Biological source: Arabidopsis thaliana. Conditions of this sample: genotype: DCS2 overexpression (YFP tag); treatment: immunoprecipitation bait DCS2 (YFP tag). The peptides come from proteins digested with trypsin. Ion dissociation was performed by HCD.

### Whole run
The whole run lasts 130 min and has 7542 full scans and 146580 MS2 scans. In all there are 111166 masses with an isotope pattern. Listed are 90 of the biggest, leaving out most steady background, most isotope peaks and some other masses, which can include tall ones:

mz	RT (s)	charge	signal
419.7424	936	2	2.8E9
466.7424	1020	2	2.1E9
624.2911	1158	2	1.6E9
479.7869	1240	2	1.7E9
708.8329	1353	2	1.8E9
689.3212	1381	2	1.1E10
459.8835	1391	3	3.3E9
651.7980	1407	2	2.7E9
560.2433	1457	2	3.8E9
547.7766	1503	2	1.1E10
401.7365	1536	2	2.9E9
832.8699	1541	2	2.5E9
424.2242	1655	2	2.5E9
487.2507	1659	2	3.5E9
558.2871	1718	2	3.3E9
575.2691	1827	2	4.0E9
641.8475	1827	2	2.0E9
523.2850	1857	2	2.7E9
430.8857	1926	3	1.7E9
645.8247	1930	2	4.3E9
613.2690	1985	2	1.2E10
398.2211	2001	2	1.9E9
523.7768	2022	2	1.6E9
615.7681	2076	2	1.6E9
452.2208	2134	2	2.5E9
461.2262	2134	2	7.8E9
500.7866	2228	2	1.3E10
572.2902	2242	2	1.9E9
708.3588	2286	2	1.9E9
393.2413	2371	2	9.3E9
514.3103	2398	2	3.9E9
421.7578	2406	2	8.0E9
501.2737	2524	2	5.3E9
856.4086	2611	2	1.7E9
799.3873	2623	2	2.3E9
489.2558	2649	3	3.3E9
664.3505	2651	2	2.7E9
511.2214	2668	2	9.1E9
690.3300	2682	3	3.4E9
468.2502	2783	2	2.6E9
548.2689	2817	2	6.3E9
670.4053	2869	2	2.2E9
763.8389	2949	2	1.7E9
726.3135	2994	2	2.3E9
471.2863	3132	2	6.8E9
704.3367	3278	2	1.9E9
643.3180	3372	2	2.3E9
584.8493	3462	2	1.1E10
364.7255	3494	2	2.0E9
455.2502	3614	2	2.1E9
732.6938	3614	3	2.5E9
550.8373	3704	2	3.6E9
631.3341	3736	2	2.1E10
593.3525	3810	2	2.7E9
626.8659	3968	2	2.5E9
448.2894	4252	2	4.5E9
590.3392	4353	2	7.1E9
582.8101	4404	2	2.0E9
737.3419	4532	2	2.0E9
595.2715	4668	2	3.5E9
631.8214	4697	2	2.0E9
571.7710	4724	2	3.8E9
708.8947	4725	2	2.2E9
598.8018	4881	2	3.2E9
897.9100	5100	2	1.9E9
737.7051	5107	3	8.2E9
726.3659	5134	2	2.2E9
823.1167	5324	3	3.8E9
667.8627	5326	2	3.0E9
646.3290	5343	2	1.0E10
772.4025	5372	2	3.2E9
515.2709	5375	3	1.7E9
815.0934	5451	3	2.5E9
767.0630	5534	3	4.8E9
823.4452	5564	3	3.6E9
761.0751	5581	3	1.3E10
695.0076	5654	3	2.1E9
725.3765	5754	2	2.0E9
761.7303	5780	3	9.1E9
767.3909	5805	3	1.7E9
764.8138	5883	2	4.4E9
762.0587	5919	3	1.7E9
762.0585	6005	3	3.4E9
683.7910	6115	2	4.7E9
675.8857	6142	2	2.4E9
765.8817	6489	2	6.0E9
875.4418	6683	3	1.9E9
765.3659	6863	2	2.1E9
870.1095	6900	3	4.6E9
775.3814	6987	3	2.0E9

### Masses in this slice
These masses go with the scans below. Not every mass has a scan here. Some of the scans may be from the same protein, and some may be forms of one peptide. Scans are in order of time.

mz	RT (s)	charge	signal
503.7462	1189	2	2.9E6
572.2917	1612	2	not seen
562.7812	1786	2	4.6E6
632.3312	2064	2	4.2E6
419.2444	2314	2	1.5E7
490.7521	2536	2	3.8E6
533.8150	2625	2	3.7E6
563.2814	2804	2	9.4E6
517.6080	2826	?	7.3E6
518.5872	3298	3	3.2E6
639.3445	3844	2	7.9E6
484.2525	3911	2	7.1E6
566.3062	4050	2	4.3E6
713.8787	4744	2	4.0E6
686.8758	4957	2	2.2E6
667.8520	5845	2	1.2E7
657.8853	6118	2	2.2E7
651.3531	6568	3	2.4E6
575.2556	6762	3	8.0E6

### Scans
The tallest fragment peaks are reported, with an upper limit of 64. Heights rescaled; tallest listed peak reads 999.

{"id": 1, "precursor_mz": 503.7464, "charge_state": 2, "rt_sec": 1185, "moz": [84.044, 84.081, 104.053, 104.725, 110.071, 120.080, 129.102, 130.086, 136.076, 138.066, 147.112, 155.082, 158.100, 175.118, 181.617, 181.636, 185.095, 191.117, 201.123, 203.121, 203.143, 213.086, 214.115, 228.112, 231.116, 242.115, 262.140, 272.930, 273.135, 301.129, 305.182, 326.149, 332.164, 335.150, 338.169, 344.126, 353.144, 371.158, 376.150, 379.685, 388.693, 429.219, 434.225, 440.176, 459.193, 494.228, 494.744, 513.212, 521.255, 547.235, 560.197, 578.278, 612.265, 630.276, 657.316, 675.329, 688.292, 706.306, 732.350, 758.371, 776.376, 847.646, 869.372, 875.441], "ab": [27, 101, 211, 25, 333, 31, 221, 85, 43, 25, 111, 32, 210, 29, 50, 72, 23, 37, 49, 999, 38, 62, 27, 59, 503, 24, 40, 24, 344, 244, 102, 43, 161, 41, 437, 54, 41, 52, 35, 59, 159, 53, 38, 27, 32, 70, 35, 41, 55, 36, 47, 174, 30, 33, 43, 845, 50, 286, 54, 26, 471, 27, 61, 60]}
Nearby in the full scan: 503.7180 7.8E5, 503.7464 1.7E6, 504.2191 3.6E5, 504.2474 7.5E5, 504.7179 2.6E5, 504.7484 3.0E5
Explained peaks:
ion	m/z
y1+ +K	147.11
y3+ +SA	305.18
y4+ +E	434.23
y5+ +S	521.26
y6+ +G	578.28
y7+ +P	675.33
y7++	338.17
y8+ +T	776.38
y8++	388.69
y9+ +V	875.44
b2+ +MV	231.12
b3+ +T	332.16
b4+ +P	429.22
y1-H2O+	129.10
y1-NH3+	130.09
y2-NH3+	201.12
y7-H2O+	657.32
y8-H2O+	758.37
y8-H2O++	379.69
a2+	203.12
p-H2O++	494.74
int(PG)	155.08
int(PGS)	242.12
int(PGSE)	371.16
immonium E-H2O	84.04
immonium K-NH3	84.08
immonium M	104.05
Leading candidate: MVTPGSESAK, probability 99%
Source protein: Fructose-bisphosphate aldolase 6, cytosolic (FBA6, Q9SJQ9)

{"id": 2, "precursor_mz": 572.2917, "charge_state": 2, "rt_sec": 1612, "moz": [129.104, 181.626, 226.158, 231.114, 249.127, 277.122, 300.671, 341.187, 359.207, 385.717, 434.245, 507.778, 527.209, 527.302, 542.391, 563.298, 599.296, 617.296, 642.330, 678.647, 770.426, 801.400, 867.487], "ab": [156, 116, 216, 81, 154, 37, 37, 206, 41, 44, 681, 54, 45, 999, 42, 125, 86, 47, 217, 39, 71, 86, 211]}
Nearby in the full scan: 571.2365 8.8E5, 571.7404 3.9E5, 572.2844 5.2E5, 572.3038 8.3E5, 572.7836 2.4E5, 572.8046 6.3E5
Explained peaks:
ion	m/z
y3+ +PSR	359.21
y5+ +PA	527.30
y6+ +D	642.33
y7+ +K	770.43
y7++	385.72
y8+ +P	867.49
y8++	434.25
y9++ +F	507.78
b2+ +EF	277.12
b5+ +PKD	617.30
b5-H2O+	599.30
a2+	249.13
p-H2O++	563.30
int(PK)	226.16
int(PKD)	341.19
Leading candidate: EFPKDPAPSR, probability 99%
Source protein: Multiple organellar RNA editing factor 9, chloroplastic (MORF9, Q9LPZ1)

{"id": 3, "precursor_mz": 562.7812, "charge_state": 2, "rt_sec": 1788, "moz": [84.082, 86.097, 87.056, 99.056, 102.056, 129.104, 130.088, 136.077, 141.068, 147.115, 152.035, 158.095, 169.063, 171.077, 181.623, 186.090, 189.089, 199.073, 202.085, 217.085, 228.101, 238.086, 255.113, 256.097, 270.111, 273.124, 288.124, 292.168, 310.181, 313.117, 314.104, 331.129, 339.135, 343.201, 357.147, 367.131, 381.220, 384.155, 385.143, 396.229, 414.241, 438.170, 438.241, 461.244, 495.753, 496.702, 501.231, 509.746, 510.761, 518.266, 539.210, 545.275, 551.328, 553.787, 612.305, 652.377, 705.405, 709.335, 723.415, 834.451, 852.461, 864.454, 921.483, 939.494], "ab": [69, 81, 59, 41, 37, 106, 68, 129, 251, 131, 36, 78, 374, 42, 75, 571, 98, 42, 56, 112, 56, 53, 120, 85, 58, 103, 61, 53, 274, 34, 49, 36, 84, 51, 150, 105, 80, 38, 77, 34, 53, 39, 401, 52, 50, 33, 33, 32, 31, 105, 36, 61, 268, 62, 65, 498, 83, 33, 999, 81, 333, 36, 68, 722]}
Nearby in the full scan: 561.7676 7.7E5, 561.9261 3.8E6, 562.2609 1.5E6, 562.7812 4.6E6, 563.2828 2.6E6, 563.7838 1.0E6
Explained peaks:
ion	m/z
y1+ +K	147.12
y2+ +Y	310.18
y3+ +A	381.22
y4+ +G	438.24
y5+ +L	551.33
y6+ +T	652.38
y7+ +A	723.42
y8+ +E	852.46
y9+ +S	939.49
b2+ +AN	186.09
b3+ +S	273.12
y1-H2O+	129.10
y1-NH3+	130.09
y2-H2O+	292.17
y7-H2O+	705.41
y8-H2O+	834.45
y9-H2O+	921.48
y9-H2O++	461.24
y10-H2O++	518.27
b2-NH3+	169.06
b3-H2O+	255.11
b3-NH3+	256.10
b4-H2O+	384.16
b4-NH3+	385.14
a2+	158.10
p-H2O++	553.79
int(SE-CO)	189.09
int(SE-H2O)	199.07
int(NS)	202.09
int(SE)	217.09
int(SEA-H2O)	270.11
int(SEA)	288.12
int(NSE-H2O)	313.12
int(NSE)	331.13
int(ATLG)	343.20
immonium K-NH3	84.08
immonium L/I	86.10
immonium N	87.06
immonium E	102.06
immonium Y	136.08
Leading candidate: ANSEATLGAYK, probability 99%
Source protein: Fructose-bisphosphate aldolase 6, cytosolic (FBA6, Q9SJQ9)

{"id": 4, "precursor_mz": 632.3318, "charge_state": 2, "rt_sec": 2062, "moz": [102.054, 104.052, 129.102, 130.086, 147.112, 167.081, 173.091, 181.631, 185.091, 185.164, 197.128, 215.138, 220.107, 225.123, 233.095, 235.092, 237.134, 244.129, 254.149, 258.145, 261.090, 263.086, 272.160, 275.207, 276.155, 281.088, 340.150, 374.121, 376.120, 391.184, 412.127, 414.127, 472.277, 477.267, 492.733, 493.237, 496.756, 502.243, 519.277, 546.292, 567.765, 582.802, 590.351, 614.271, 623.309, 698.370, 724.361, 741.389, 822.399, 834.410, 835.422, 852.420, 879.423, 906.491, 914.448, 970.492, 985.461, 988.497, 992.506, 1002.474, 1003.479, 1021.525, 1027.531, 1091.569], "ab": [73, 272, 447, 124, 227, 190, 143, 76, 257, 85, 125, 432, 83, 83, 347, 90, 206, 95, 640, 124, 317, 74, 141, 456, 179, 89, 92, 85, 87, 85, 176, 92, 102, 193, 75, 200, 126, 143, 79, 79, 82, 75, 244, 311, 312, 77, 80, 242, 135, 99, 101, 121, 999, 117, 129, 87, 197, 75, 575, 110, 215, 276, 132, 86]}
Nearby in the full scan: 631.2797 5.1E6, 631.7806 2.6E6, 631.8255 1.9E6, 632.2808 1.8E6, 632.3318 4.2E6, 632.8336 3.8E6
Explained peaks:
ion	m/z
y1+ +K	147.11
y2+ +K	275.21
y7+	822.40
y8+ +G	879.42
y9+ +L	992.51
y9++	496.76
y10+ +V	1091.57
y10++	546.29
b2+ +AT	173.09
b3+ +V	272.16
y1-H2O+	129.10
y1-NH3+	130.09
b3-H2O+	254.15
int(LGS)	258.15
immonium E	102.05
immonium M	104.05
Leading candidate: ATVLGSMEEAKK, probability 99%
Source protein: Multiple organellar RNA editing factor 9, chloroplastic (MORF9, Q9LPZ1)

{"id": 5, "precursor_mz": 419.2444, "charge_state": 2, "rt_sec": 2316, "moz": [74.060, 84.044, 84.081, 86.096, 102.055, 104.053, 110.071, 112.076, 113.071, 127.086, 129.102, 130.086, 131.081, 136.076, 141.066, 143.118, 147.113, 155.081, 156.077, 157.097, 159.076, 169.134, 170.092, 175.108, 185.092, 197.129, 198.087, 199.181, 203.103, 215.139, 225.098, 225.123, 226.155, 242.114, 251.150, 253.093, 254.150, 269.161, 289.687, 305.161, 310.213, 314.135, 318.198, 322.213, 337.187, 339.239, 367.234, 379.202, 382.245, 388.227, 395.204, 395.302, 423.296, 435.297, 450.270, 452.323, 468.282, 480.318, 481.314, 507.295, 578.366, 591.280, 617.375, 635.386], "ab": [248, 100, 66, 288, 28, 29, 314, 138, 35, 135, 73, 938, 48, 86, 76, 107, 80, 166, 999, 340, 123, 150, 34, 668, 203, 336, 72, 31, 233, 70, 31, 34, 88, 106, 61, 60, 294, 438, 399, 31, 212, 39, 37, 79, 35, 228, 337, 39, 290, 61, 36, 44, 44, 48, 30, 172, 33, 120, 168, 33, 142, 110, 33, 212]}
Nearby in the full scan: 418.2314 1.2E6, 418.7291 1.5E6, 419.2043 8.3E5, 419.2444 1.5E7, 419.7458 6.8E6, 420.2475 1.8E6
Explained peaks:
ion	m/z
y1+ +H	156.08
y2+ +I	269.16
y3+ +L	382.25
y4+ +V	481.31
y5+ +P	578.37
y5++	289.69
y6+ +G	635.39
y6++	318.20
b2+ +TT	203.10
y2-H2O+	251.15
b2-H2O+	185.09
b3-H2O+	242.11
a1+	74.06
a2+	175.11
int(GP-CO)	127.09
int(TG-CO)	131.08
int(TG-H2O)	141.07
int(GP)	155.08
int(TG)	159.08
int(PV-CO)	169.13
int(PV)	197.13
int(GPV)	254.15
int(PVL)	310.21
int(GPVL)	367.23
int(PVLI)	423.30
immonium L/I	86.10
immonium H	110.07
Leading candidate: TTGPVLIH, probability 99%
Source protein: 1-deoxy-D-xylulose-5-phosphate synthase, chloroplastic (DXS, Q38854)

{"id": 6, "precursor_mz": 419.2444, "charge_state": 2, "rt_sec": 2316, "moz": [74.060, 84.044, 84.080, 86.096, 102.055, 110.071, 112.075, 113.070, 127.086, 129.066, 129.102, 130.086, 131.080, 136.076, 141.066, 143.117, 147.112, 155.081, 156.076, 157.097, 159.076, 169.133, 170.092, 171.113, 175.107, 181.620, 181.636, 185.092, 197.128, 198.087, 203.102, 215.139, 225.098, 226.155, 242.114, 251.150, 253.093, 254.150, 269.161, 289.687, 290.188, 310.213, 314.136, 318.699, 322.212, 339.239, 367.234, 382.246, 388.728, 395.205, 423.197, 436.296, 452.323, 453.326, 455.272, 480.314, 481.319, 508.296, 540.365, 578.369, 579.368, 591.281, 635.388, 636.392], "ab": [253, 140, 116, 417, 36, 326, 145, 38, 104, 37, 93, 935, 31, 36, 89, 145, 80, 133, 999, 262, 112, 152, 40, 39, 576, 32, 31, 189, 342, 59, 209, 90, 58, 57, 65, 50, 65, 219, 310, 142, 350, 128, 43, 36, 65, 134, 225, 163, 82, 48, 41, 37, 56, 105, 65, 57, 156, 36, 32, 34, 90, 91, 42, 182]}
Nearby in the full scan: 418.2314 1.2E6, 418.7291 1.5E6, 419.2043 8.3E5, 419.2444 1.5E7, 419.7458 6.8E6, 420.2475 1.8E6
The same precursor as scan 5 and at about the same time. Recurring here: scan 5's b2+, y1+, y2+, y3+, y4+, y5+, y5++ and y6+.
Explained peaks:
ion	m/z
y1+ +H	156.08
y2+ +I	269.16
y3+ +L	382.25
y4+ +V	481.32
y5+ +P	578.37
y5++	289.69
y6+ +G	635.39
b2+ +TT	203.10
y2-H2O+	251.15
b2-H2O+	185.09
b3-H2O+	242.11
a1+	74.06
a2+	175.11
int(GP-CO)	127.09
int(TG-CO)	131.08
int(TG-H2O)	141.07
int(GP)	155.08
int(TG)	159.08
int(PV-CO)	169.13
int(PV)	197.13
int(GPV)	254.15
int(PVL)	310.21
int(GPVL)	367.23
immonium L/I	86.10
immonium H	110.07
Leading candidate: TTGPVLIH, probability 99%
Source protein: 1-deoxy-D-xylulose-5-phosphate synthase, chloroplastic (DXS, Q38854)

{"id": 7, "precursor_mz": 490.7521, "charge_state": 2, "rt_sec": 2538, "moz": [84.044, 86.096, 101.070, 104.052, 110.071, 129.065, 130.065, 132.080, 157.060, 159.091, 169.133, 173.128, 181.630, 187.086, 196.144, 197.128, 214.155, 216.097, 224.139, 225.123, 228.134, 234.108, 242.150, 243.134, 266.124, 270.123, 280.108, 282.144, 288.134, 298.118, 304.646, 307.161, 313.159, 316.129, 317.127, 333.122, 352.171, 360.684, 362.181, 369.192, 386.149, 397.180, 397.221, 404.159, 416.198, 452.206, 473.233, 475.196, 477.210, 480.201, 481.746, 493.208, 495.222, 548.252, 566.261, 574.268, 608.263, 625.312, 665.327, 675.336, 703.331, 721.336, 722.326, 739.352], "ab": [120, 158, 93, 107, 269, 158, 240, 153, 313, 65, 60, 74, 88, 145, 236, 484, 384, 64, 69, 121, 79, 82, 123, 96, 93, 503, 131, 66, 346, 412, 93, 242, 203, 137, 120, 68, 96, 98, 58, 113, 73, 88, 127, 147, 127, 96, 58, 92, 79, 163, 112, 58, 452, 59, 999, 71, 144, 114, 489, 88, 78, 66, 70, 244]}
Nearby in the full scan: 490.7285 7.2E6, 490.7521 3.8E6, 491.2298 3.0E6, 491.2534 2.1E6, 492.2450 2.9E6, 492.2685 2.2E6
Explained peaks:
ion	m/z
y3+ +HQL	397.22
y5+ +PM	625.31
y5++	313.16
y7+ +GG	739.35
b2+ +QI	242.15
b7+	721.34
y2-NH3+	243.13
y5-NH3++	304.65
y7-NH3+	722.33
b2-H2O+	224.14
b2-NH3+	225.12
b3-NH3+	282.14
b7-H2O+	703.33
b7-H2O++	352.17
b8-H2O++	416.20
a1+	101.07
a2+	214.16
p-H2O++	481.75
int(IGG)	228.13
immonium Q-NH3	84.04
immonium L/I	86.10
immonium M	104.05
immonium H	110.07
Leading candidate: QIGGPMHQL, probability 95%
Source protein: 1-deoxy-D-xylulose-5-phosphate synthase, chloroplastic (DXS, Q38854)

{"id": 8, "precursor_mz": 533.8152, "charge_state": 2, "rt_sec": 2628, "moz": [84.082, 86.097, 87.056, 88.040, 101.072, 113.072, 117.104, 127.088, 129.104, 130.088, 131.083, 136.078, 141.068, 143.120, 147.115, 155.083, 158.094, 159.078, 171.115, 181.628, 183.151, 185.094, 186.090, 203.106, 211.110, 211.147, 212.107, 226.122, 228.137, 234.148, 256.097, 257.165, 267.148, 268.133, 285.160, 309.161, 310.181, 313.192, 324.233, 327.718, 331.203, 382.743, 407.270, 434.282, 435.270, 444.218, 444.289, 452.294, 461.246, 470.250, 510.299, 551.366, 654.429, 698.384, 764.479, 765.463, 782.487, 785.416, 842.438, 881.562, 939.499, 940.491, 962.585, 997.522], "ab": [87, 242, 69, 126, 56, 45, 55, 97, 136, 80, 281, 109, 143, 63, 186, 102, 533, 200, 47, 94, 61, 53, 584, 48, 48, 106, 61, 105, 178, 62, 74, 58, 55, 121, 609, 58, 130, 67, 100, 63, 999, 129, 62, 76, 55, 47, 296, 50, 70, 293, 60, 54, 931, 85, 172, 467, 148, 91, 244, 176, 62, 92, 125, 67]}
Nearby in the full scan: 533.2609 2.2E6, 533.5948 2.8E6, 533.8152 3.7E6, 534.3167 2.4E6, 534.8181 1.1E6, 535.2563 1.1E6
Explained peaks:
ion	m/z
y1+ +K	147.12
y2+ +S	234.15
y3+ +P	331.20
y4+ +L	444.29
y6+ +PI	654.43
y6++	327.72
y7+ +Q	782.49
y8+ +V	881.56
b2+ +NA	186.09
b3+ +V	285.16
y1-H2O+	129.10
y1-NH3+	130.09
y3-H2O+	313.19
y7-H2O+	764.48
y7-NH3+	765.46
y7-H2O++	382.74
b3-H2O+	267.15
b3-NH3+	268.13
a1+	87.06
a2+	158.09
a3+	257.17
int(AV-CO)	143.12
int(AV)	171.12
int(PI-CO)	183.15
int(PS)	185.09
int(PI)	211.15
int(QP)	226.12
int(VQ)	228.14
int(PIL)	324.23
int(QPIL)	452.29
immonium K-NH3	84.08
immonium L/I	86.10
immonium Q	101.07
Leading candidate: NAVQPILPSK, probability 99%
Source protein: Long chain acyl-CoA synthetase 8 (LACS8, Q9SJD4)

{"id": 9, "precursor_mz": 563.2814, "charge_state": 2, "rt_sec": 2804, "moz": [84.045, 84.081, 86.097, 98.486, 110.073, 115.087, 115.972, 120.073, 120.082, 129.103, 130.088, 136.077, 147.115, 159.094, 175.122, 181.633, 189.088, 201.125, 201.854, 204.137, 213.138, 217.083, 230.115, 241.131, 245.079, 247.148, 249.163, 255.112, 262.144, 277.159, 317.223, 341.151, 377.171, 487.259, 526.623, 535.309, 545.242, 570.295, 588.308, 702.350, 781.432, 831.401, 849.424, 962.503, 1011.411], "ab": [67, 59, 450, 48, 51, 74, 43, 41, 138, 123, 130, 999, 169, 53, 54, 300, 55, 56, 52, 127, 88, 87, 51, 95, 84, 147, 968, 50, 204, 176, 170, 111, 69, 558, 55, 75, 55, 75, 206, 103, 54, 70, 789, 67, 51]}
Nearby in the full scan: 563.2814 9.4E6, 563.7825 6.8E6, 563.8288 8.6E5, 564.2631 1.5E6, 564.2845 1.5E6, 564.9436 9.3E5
Explained peaks:
ion	m/z
y1+ +K	147.12
y2+ +D	262.14
y4+ +PQ	487.26
y5+ +T	588.31
y6+ +N	702.35
y7+ +F	849.42
y8+ +I	962.50
b2+ +YI	277.16
y1-H2O+	129.10
y1-NH3+	130.09
y5-H2O+	570.30
a2+	249.16
int(PQD)	341.15
immonium Q-NH3	84.05
immonium K-NH3	84.08
immonium L/I	86.10
immonium F	120.08
immonium Y	136.08
Leading candidate: YIFNTPQDK, probability 99%
Source protein: 1-deoxy-D-xylulose-5-phosphate synthase, chloroplastic (DXS, Q38854)

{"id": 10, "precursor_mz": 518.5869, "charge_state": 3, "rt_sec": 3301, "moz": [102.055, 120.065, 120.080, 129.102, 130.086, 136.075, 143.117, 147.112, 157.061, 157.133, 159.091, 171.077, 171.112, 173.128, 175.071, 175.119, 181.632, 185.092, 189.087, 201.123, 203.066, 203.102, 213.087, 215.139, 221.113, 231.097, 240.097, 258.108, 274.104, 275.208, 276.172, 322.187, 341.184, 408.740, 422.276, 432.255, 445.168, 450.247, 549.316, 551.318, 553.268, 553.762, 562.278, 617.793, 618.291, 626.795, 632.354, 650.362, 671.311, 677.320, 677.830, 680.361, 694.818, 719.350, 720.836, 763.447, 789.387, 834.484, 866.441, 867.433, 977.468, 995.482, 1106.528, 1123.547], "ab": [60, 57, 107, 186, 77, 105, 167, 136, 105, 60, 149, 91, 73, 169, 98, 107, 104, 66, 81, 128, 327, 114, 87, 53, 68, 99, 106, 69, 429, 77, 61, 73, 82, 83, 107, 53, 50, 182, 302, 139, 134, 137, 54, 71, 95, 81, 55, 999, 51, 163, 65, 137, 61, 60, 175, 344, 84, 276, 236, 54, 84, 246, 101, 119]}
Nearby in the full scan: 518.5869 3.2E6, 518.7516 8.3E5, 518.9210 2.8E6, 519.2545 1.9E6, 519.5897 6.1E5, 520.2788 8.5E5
Explained peaks:
ion	m/z
y1+ +K	147.11
y2+ +K	275.21
y3+ +F	422.28
y4+ +E	551.32
y5+ +E	680.36
y6+ +W	866.44
y7+ +E	995.48
y8+ +Q	1123.55
y8++	562.28
y9++ +E	626.80
y10++ +T	677.32
y11++ +S	720.84
b2+ +IS	201.12
y1-H2O+	129.10
y1-NH3+	130.09
y7-H2O+	977.47
y8-H2O++	553.27
y8-NH3++	553.76
y9-H2O++	617.79
a2+	173.13
int(EWE)	445.17
immonium E	102.06
immonium F	120.08
immonium W	159.09
y9-H2O++ isotope	618.29
Leading candidate: ISTEQEWEEFKK, probability 99%
Source protein: Dihydroorotate dehydrogenase (AXX17_At4g02380, A0A178V137)
Probably mixed in: SDALTVQFR [z=2] - y1+ 175.12, b2+ 203.07, b3+ 274.10, y2+ 322.19, y3+ 450.25, y4+ 549.32, y5+ 650.36, y6+ 763.45, y7+ 834.48

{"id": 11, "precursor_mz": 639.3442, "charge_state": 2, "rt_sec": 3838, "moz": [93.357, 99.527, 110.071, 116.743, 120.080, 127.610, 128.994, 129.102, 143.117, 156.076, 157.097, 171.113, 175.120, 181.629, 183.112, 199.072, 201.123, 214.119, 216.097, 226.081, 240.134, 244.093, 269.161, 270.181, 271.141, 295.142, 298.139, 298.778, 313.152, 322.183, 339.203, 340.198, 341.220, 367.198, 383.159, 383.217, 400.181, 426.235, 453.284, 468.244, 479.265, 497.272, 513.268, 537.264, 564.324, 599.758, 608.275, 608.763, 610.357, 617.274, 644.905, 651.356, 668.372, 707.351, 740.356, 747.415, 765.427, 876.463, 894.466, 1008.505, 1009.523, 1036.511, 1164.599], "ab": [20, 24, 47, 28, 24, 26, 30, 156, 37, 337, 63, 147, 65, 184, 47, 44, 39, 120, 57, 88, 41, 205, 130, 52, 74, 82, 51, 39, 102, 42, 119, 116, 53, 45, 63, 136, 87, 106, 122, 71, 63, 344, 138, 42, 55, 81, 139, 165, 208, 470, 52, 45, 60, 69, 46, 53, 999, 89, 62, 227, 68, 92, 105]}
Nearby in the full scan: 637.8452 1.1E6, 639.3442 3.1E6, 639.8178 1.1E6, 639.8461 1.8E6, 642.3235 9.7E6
Explained peaks:
ion	m/z
y1+ +H	156.08
y2+ +I	269.16
y3+ +A	340.20
y4+ +L	453.28
y6+ +SQ	668.37
y7+ +P	765.43
y7++	383.22
y8+ +E	894.47
y9+ +N	1008.51
y11+ +GV	1164.60
b2+ +IG	171.11
b3+ +V	270.18
b5+ +NE	513.27
b10+	1009.52
y7-H2O+	747.42
y8-H2O+	876.46
b4-NH3+	367.20
a2+	143.12
int(GV-CO)	129.10
int(GV)	157.10
int(VN)	214.12
int(SQ)	216.10
int(NE-H2O)	226.08
int(NE)	244.09
int(GVN)	271.14
int(PSQ-H2O)	295.14
int(PSQ)	313.15
int(GVNE)	400.18
int(PSQL)	426.24
int(PSQLA)	497.27
int(PSQLAI)	610.36
immonium H	110.07
Leading candidate: IGVNEPSQLAIH, probability 99%
Source protein: Fructose-bisphosphate aldolase 6, cytosolic (FBA6, Q9SJQ9)

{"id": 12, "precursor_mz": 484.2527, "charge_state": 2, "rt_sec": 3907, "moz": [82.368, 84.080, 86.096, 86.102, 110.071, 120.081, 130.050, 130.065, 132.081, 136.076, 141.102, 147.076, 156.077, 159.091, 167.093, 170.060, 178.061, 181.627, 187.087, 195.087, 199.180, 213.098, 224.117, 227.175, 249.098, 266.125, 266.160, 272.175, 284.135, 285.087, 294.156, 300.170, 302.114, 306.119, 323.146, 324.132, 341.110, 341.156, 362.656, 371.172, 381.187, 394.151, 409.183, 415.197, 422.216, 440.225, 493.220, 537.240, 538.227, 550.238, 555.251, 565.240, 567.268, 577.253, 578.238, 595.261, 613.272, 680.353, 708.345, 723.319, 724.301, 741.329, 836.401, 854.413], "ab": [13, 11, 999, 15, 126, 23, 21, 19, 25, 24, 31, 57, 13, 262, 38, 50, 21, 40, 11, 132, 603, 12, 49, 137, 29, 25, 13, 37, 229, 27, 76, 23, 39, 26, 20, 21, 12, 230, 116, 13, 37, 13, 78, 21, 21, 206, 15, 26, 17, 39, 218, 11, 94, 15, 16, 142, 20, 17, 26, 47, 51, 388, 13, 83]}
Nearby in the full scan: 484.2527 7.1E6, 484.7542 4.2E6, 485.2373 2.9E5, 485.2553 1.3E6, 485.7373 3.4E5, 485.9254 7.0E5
Explained peaks:
ion	m/z
y1+ +Q	147.08
y2+ +H	284.14
y3+ +G	341.16
y4+ +V	440.23
y5+ +D	555.25
y6+ +W	741.33
y6++	371.17
y7+ +L	854.41
b2+ +IL	227.18
y1-NH3+	130.05
y2-H2O+	266.13
y3-H2O+	323.15
y3-NH3+	324.13
y4-H2O+	422.22
y5-H2O+	537.24
y5-NH3+	538.23
y6-H2O+	723.32
y6-NH3+	724.30
y6-NH3++	362.66
y7-H2O+	836.40
a2+	199.18
int(GH-CO)	167.09
int(GH)	195.09
int(LW-CO)	272.18
int(VGH)	294.16
int(LW)	300.17
int(WD)	302.11
int(DVGH)	409.18
int(LWD)	415.20
immonium L/I	86.10
immonium H	110.07
immonium W	159.09
Leading candidate: ILWDVGHQ, probability 99%
Source protein: 1-deoxy-D-xylulose-5-phosphate synthase, chloroplastic (DXS, Q38854)

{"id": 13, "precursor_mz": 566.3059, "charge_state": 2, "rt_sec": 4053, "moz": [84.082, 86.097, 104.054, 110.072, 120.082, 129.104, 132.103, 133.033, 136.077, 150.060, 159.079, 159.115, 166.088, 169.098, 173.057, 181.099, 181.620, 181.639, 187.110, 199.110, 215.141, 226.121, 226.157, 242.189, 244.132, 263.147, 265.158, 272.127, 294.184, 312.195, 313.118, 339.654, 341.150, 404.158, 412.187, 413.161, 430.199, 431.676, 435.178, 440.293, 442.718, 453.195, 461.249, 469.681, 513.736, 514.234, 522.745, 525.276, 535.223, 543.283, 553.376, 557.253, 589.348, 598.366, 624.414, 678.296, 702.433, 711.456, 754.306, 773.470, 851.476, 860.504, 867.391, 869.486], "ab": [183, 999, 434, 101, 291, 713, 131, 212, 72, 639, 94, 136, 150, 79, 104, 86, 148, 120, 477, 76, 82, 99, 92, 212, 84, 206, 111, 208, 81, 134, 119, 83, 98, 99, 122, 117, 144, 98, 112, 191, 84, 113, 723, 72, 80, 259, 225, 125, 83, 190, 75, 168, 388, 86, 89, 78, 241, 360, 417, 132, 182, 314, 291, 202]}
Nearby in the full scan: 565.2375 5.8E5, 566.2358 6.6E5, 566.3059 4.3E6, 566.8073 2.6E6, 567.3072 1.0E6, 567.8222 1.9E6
Explained peaks:
ion	m/z
y1+ +M	150.06
y2+ +I	263.15
y4+ +PT	461.25
y5+ +K	589.35
y6+ +L	702.43
y7+ +A	773.47
y8+ +S	860.50
b2+ +GD	173.06
b3+ +V	272.13
b5+ +SA	430.20
b6+ +L	543.28
b9+ +KPT	869.49
b4-H2O+	341.15
b5-H2O+	412.19
b6-H2O+	525.28
b9-H2O+	851.48
a3+	244.13
int(SA)	159.08
int(VS-CO)	159.12
int(VS-H2O)	169.10
int(PT-H2O)	181.10
int(VS)	187.11
int(PT)	199.11
int(TI)	215.14
int(KP)	226.16
int(LK)	242.19
int(PTI-H2O)	294.18
int(PTI)	312.20
int(LKPT)	440.29
immonium K-NH3	84.08
immonium L/I	86.10
immonium M	104.05
Leading candidate: GDVSALKPTIM, probability 99%
Source protein: Long chain acyl-CoA synthetase 8 (LACS8, Q9SJD4)

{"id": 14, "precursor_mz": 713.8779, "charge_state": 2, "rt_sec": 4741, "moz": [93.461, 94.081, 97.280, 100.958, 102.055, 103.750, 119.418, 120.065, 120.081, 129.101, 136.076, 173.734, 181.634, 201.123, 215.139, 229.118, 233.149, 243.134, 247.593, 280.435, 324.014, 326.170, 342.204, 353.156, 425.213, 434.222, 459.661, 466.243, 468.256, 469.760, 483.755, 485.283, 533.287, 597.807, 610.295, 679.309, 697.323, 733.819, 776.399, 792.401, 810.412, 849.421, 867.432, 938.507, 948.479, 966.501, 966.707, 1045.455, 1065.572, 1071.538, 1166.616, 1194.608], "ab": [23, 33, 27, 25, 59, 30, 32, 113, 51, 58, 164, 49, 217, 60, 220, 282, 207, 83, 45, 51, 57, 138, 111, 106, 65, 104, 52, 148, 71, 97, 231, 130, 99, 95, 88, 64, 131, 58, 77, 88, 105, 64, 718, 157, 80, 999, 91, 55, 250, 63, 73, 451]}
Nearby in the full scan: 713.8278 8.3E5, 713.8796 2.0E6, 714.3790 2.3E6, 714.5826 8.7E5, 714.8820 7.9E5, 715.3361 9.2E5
Explained peaks:
ion	m/z
y1+ +T	120.07
y2+ +L	233.15
b4+	353.16
b5+ +L	466.24
b7+ +GS	610.30
b8+ +S	697.32
b9+ +L	810.41
b10+ +G	867.43
b10++	434.22
b11+ +V	966.50
b11++	483.76
b12+ +V	1065.57
b12++	533.29
b13+ +E	1194.61
b13++	597.81
y1-H2O+	102.06
y2-H2O+	215.14
b8-H2O+	679.31
b9-H2O+	792.40
b10-H2O+	849.42
b10-H2O++	425.21
b11-H2O+	948.48
a11+	938.51
a13+	1166.62
int(SL)	201.12
int(VE)	229.12
int(EL)	243.13
int(VEL)	342.20
Leading candidate: TGGHLGSSLGVVELT, probability 99%
Source protein: 1-deoxy-D-xylulose-5-phosphate synthase, chloroplastic (DXS, Q38854)

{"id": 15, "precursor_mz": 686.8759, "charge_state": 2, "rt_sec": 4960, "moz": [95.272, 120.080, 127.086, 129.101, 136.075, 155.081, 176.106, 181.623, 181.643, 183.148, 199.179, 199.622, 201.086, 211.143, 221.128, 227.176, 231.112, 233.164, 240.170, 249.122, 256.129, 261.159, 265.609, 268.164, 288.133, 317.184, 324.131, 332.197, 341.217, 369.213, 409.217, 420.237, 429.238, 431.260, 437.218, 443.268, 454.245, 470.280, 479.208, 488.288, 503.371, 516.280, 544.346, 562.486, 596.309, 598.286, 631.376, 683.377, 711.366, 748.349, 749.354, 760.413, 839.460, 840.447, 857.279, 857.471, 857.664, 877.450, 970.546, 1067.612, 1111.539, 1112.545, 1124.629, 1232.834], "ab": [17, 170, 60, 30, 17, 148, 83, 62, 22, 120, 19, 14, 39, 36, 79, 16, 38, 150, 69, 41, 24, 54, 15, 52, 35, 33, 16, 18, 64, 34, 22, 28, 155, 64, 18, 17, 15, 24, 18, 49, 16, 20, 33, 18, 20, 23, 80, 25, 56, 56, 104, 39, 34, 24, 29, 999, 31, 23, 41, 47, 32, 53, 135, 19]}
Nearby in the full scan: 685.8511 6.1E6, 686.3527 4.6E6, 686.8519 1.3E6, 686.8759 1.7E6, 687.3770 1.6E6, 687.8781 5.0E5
Explained peaks:
ion	m/z
y4+	431.26
y5+ +I	544.35
y6+ +S	631.38
y7+ +E	760.41
y8+ +P	857.47
y8++	429.24
y9+ +I	970.55
y10+ +P	1067.61
y11+ +G	1124.63
b2+ +FT	249.12
b5+ +GPI	516.28
y1-H2O+	129.10
y8-H2O+	839.46
y8-NH3+	840.45
y8-H2O++	420.24
b2-H2O+	231.11
b3-H2O+	288.13
a2+	221.13
a5+	488.29
int(GP-CO)	127.09
int(GP)	155.08
int(PI-CO)	183.15
int(PI)	211.14
int(TGP)	256.13
int(GPI)	268.16
int(TGPI)	369.21
immonium F	120.08
Leading candidate: FTGPIPESIGNIK, probability 99%
Source protein: Leucine-rich repeat (LRR) family protein (AN1_LOCUS4092, A0A654EST8)

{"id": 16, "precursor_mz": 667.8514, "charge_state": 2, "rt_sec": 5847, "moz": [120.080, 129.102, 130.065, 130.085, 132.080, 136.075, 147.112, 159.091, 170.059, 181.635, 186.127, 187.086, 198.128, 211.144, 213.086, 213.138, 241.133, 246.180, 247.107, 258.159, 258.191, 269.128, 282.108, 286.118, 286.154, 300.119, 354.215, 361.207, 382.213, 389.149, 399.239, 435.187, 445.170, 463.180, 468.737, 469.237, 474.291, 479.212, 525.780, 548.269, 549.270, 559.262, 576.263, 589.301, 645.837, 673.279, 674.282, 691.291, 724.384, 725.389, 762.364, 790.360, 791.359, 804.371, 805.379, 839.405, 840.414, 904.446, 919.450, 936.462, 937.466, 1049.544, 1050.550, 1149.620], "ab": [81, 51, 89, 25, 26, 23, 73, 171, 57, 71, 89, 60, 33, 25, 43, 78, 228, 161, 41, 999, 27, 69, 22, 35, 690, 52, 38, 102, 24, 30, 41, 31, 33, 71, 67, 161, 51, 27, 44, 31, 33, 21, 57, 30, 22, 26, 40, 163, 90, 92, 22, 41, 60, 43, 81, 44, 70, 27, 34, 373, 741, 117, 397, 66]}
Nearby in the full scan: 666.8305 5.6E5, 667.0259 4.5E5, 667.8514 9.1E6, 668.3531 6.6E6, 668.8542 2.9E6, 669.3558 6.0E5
Explained peaks:
ion	m/z
y1+ +K	147.11
y2+ +V	246.18
y3+ +D	361.21
y4+ +L	474.29
y6+ +SY	724.38
y7+ +D	839.41
y8+ +P	936.46
y8++	468.74
y9+ +L	1049.54
b2+ +WV	286.15
b3+ +L	399.24
y1-H2O+	129.10
y1-NH3+	130.09
a2+	258.16
int(LP)	211.14
int(PD)	213.09
int(PDS-H2O)	282.11
int(PDS)	300.12
int(PDSY)	463.18
int(DSYL)	479.21
int(PDSYL)	576.26
int(PDSYLD)	691.29
immonium Y	136.08
immonium W	159.09
Leading candidate: WVLPDSYLDVK, probability 75%; alternatively WVLPDSYIDVK, probability 25%
Source protein: Multiple organellar RNA editing factor 9, chloroplastic (MORF9, Q9LPZ1)

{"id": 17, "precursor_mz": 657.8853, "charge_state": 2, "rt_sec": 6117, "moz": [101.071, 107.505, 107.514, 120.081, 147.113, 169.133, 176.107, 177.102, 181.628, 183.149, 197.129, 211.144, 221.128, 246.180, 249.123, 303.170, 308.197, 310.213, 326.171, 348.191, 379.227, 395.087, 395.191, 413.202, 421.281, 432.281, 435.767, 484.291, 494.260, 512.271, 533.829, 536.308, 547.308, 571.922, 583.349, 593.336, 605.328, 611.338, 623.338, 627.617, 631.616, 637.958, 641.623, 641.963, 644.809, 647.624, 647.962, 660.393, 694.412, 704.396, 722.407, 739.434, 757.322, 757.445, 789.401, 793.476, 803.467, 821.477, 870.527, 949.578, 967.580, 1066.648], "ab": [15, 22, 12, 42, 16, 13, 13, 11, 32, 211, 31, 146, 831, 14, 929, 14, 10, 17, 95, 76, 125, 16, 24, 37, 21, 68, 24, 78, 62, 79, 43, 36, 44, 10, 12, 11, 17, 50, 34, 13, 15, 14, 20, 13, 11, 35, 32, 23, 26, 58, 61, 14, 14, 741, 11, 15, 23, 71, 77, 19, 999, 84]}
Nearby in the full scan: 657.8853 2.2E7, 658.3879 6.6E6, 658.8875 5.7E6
Explained peaks:
ion	m/z
y1+ +K	147.11
y2+ +V	246.18
y4+ +SV	432.28
y5+ +D	547.31
y6+ +L	660.39
y7+ +P	757.45
y7++	379.23
y8+ +L	870.53
y8++	435.77
y9+ +P	967.58
y9++	484.29
y10+ +V	1066.65
y10++	533.83
b2+ +TF	249.12
b3+ +V	348.19
y7-H2O+	739.43
y9-H2O+	949.58
a2+	221.13
int(VP-CO)	169.13
int(PL-CO)	183.15
int(VP)	197.13
int(PL)	211.14
int(PLP)	308.20
int(VPL)	310.21
int(PLD)	326.17
int(PLDS)	413.20
int(PLPL)	421.28
int(PLDSV)	512.27
int(PLPLD)	536.31
int(PLDSVV)	611.34
int(PLPLDS)	623.34
immonium F	120.08
Leading candidate: TFVPLPLDSVVK, probability 99%
Source protein: Dihydroorotate dehydrogenase (AXX17_At4g02380, A0A178V137)

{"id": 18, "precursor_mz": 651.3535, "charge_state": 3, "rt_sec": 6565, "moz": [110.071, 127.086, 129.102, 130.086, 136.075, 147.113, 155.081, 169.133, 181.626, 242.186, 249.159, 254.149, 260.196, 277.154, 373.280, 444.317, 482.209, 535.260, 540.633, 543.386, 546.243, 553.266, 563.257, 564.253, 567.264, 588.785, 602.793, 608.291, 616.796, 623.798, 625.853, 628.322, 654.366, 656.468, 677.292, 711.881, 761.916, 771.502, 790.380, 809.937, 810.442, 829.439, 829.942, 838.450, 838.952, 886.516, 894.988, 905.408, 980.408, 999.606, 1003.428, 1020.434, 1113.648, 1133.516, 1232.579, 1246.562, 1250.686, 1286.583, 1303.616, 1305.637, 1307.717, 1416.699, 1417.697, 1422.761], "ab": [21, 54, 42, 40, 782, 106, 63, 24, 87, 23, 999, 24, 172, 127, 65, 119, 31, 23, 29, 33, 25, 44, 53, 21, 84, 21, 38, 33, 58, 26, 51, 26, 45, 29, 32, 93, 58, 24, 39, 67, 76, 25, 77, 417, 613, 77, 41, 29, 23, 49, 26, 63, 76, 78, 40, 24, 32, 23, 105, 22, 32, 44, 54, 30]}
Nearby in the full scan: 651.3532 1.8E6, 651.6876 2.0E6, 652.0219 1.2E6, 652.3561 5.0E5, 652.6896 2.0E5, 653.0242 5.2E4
Explained peaks:
ion	m/z
y1+ +K	147.11
y2+ +L	260.20
y3+ +I	373.28
y4+ +A	444.32
y5+ +V	543.39
y6+ +L	656.47
y7+ +D	771.50
y8+ +D	886.52
y9+ +I	999.61
y10+ +N	1113.65
y11+ +H	1250.69
y11++	625.85
y12+ +G	1307.72
y12++	654.37
y13+ +D	1422.76
y13++	711.88
y15++ +PV	809.94
y16++ +G	838.45
y17++ +I	894.99
b2+ +YI	277.15
b15++	790.38
y1-H2O+	129.10
y1-NH3+	130.09
y2-H2O+	242.19
y16-H2O++	829.44
y16-NH3++	829.94
a2+	249.16
int(GP-CO)	127.09
int(GP)	155.08
int(GPV)	254.15
immonium H	110.07
immonium Y	136.08
y15++ isotope	810.44
y16++ isotope	838.95
Leading candidate: YIGPVDGHNIDDLVAILK, probability 99%
Source protein: 1-deoxy-D-xylulose-5-phosphate synthase, chloroplastic (DXS, Q38854)

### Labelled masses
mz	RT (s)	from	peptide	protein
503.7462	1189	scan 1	MVTPGSESAK	FBA6
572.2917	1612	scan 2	EFPKDPAPSR	MORF9
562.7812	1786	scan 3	ANSEATLGAYK	FBA6
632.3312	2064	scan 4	ATVLGSMEEAKK	MORF9
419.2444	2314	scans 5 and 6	TTGPVLIH	DXS
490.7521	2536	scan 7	QIGGPMHQL	DXS
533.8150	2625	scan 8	NAVQPILPSK	LACS8
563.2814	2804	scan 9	YIFNTPQDK	DXS
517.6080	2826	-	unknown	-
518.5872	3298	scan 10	ISTEQEWEEFKK	Dihydroorotate dehydrogenase (A0A178V137)
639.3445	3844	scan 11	IGVNEPSQLAIH	FBA6
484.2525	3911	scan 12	ILWDVGHQ	DXS
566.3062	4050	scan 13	GDVSALKPTIM	LACS8
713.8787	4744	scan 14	TGGHLGSSLGVVELT	DXS
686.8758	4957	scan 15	FTGPIPESIGNIK	Leucine-rich repeat (LRR) family protein (A0A654EST8)
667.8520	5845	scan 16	WVLPDSYLDVK (I or L uncertain)	MORF9
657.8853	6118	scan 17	TFVPLPLDSVVK	Dihydroorotate dehydrogenase (A0A178V137)
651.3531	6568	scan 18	YIGPVDGHNIDDLVAILK	DXS
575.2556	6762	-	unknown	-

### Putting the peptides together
- Scans 1, 3 and 11: 3 peptides of Fructose-bisphosphate aldolase 6, cytosolic (FBA6, Q9SJQ9). These scans cover residues 149-160, 228-237 and 328-338 of its 358 residues.
- Scans 2, 4 and 16: 3 peptides of Multiple organellar RNA editing factor 9, chloroplastic (MORF9, Q9LPZ1). These scans cover residues 95-104, 116-127 and 160-170 of its 232 residues.
- Scans 5, 6, 7, 9, 12, 14 and 18: 6 peptides of 1-deoxy-D-xylulose-5-phosphate synthase, chloroplastic (DXS, Q38854). These scans cover residues 112-126, 131-147, 293-301, 328-345 and 352-359 of its 717 residues.
- Scans 8 and 13: 2 peptides of Long chain acyl-CoA synthetase 8 (LACS8, Q9SJD4). These scans cover residues 264-273 and 365-375 of its 720 residues.
- Scans 10 and 17: 2 peptides of Dihydroorotate dehydrogenase (AXX17_At4g02380, A0A178V137). These scans cover residues 11-22 and 95-106 of its 123 residues.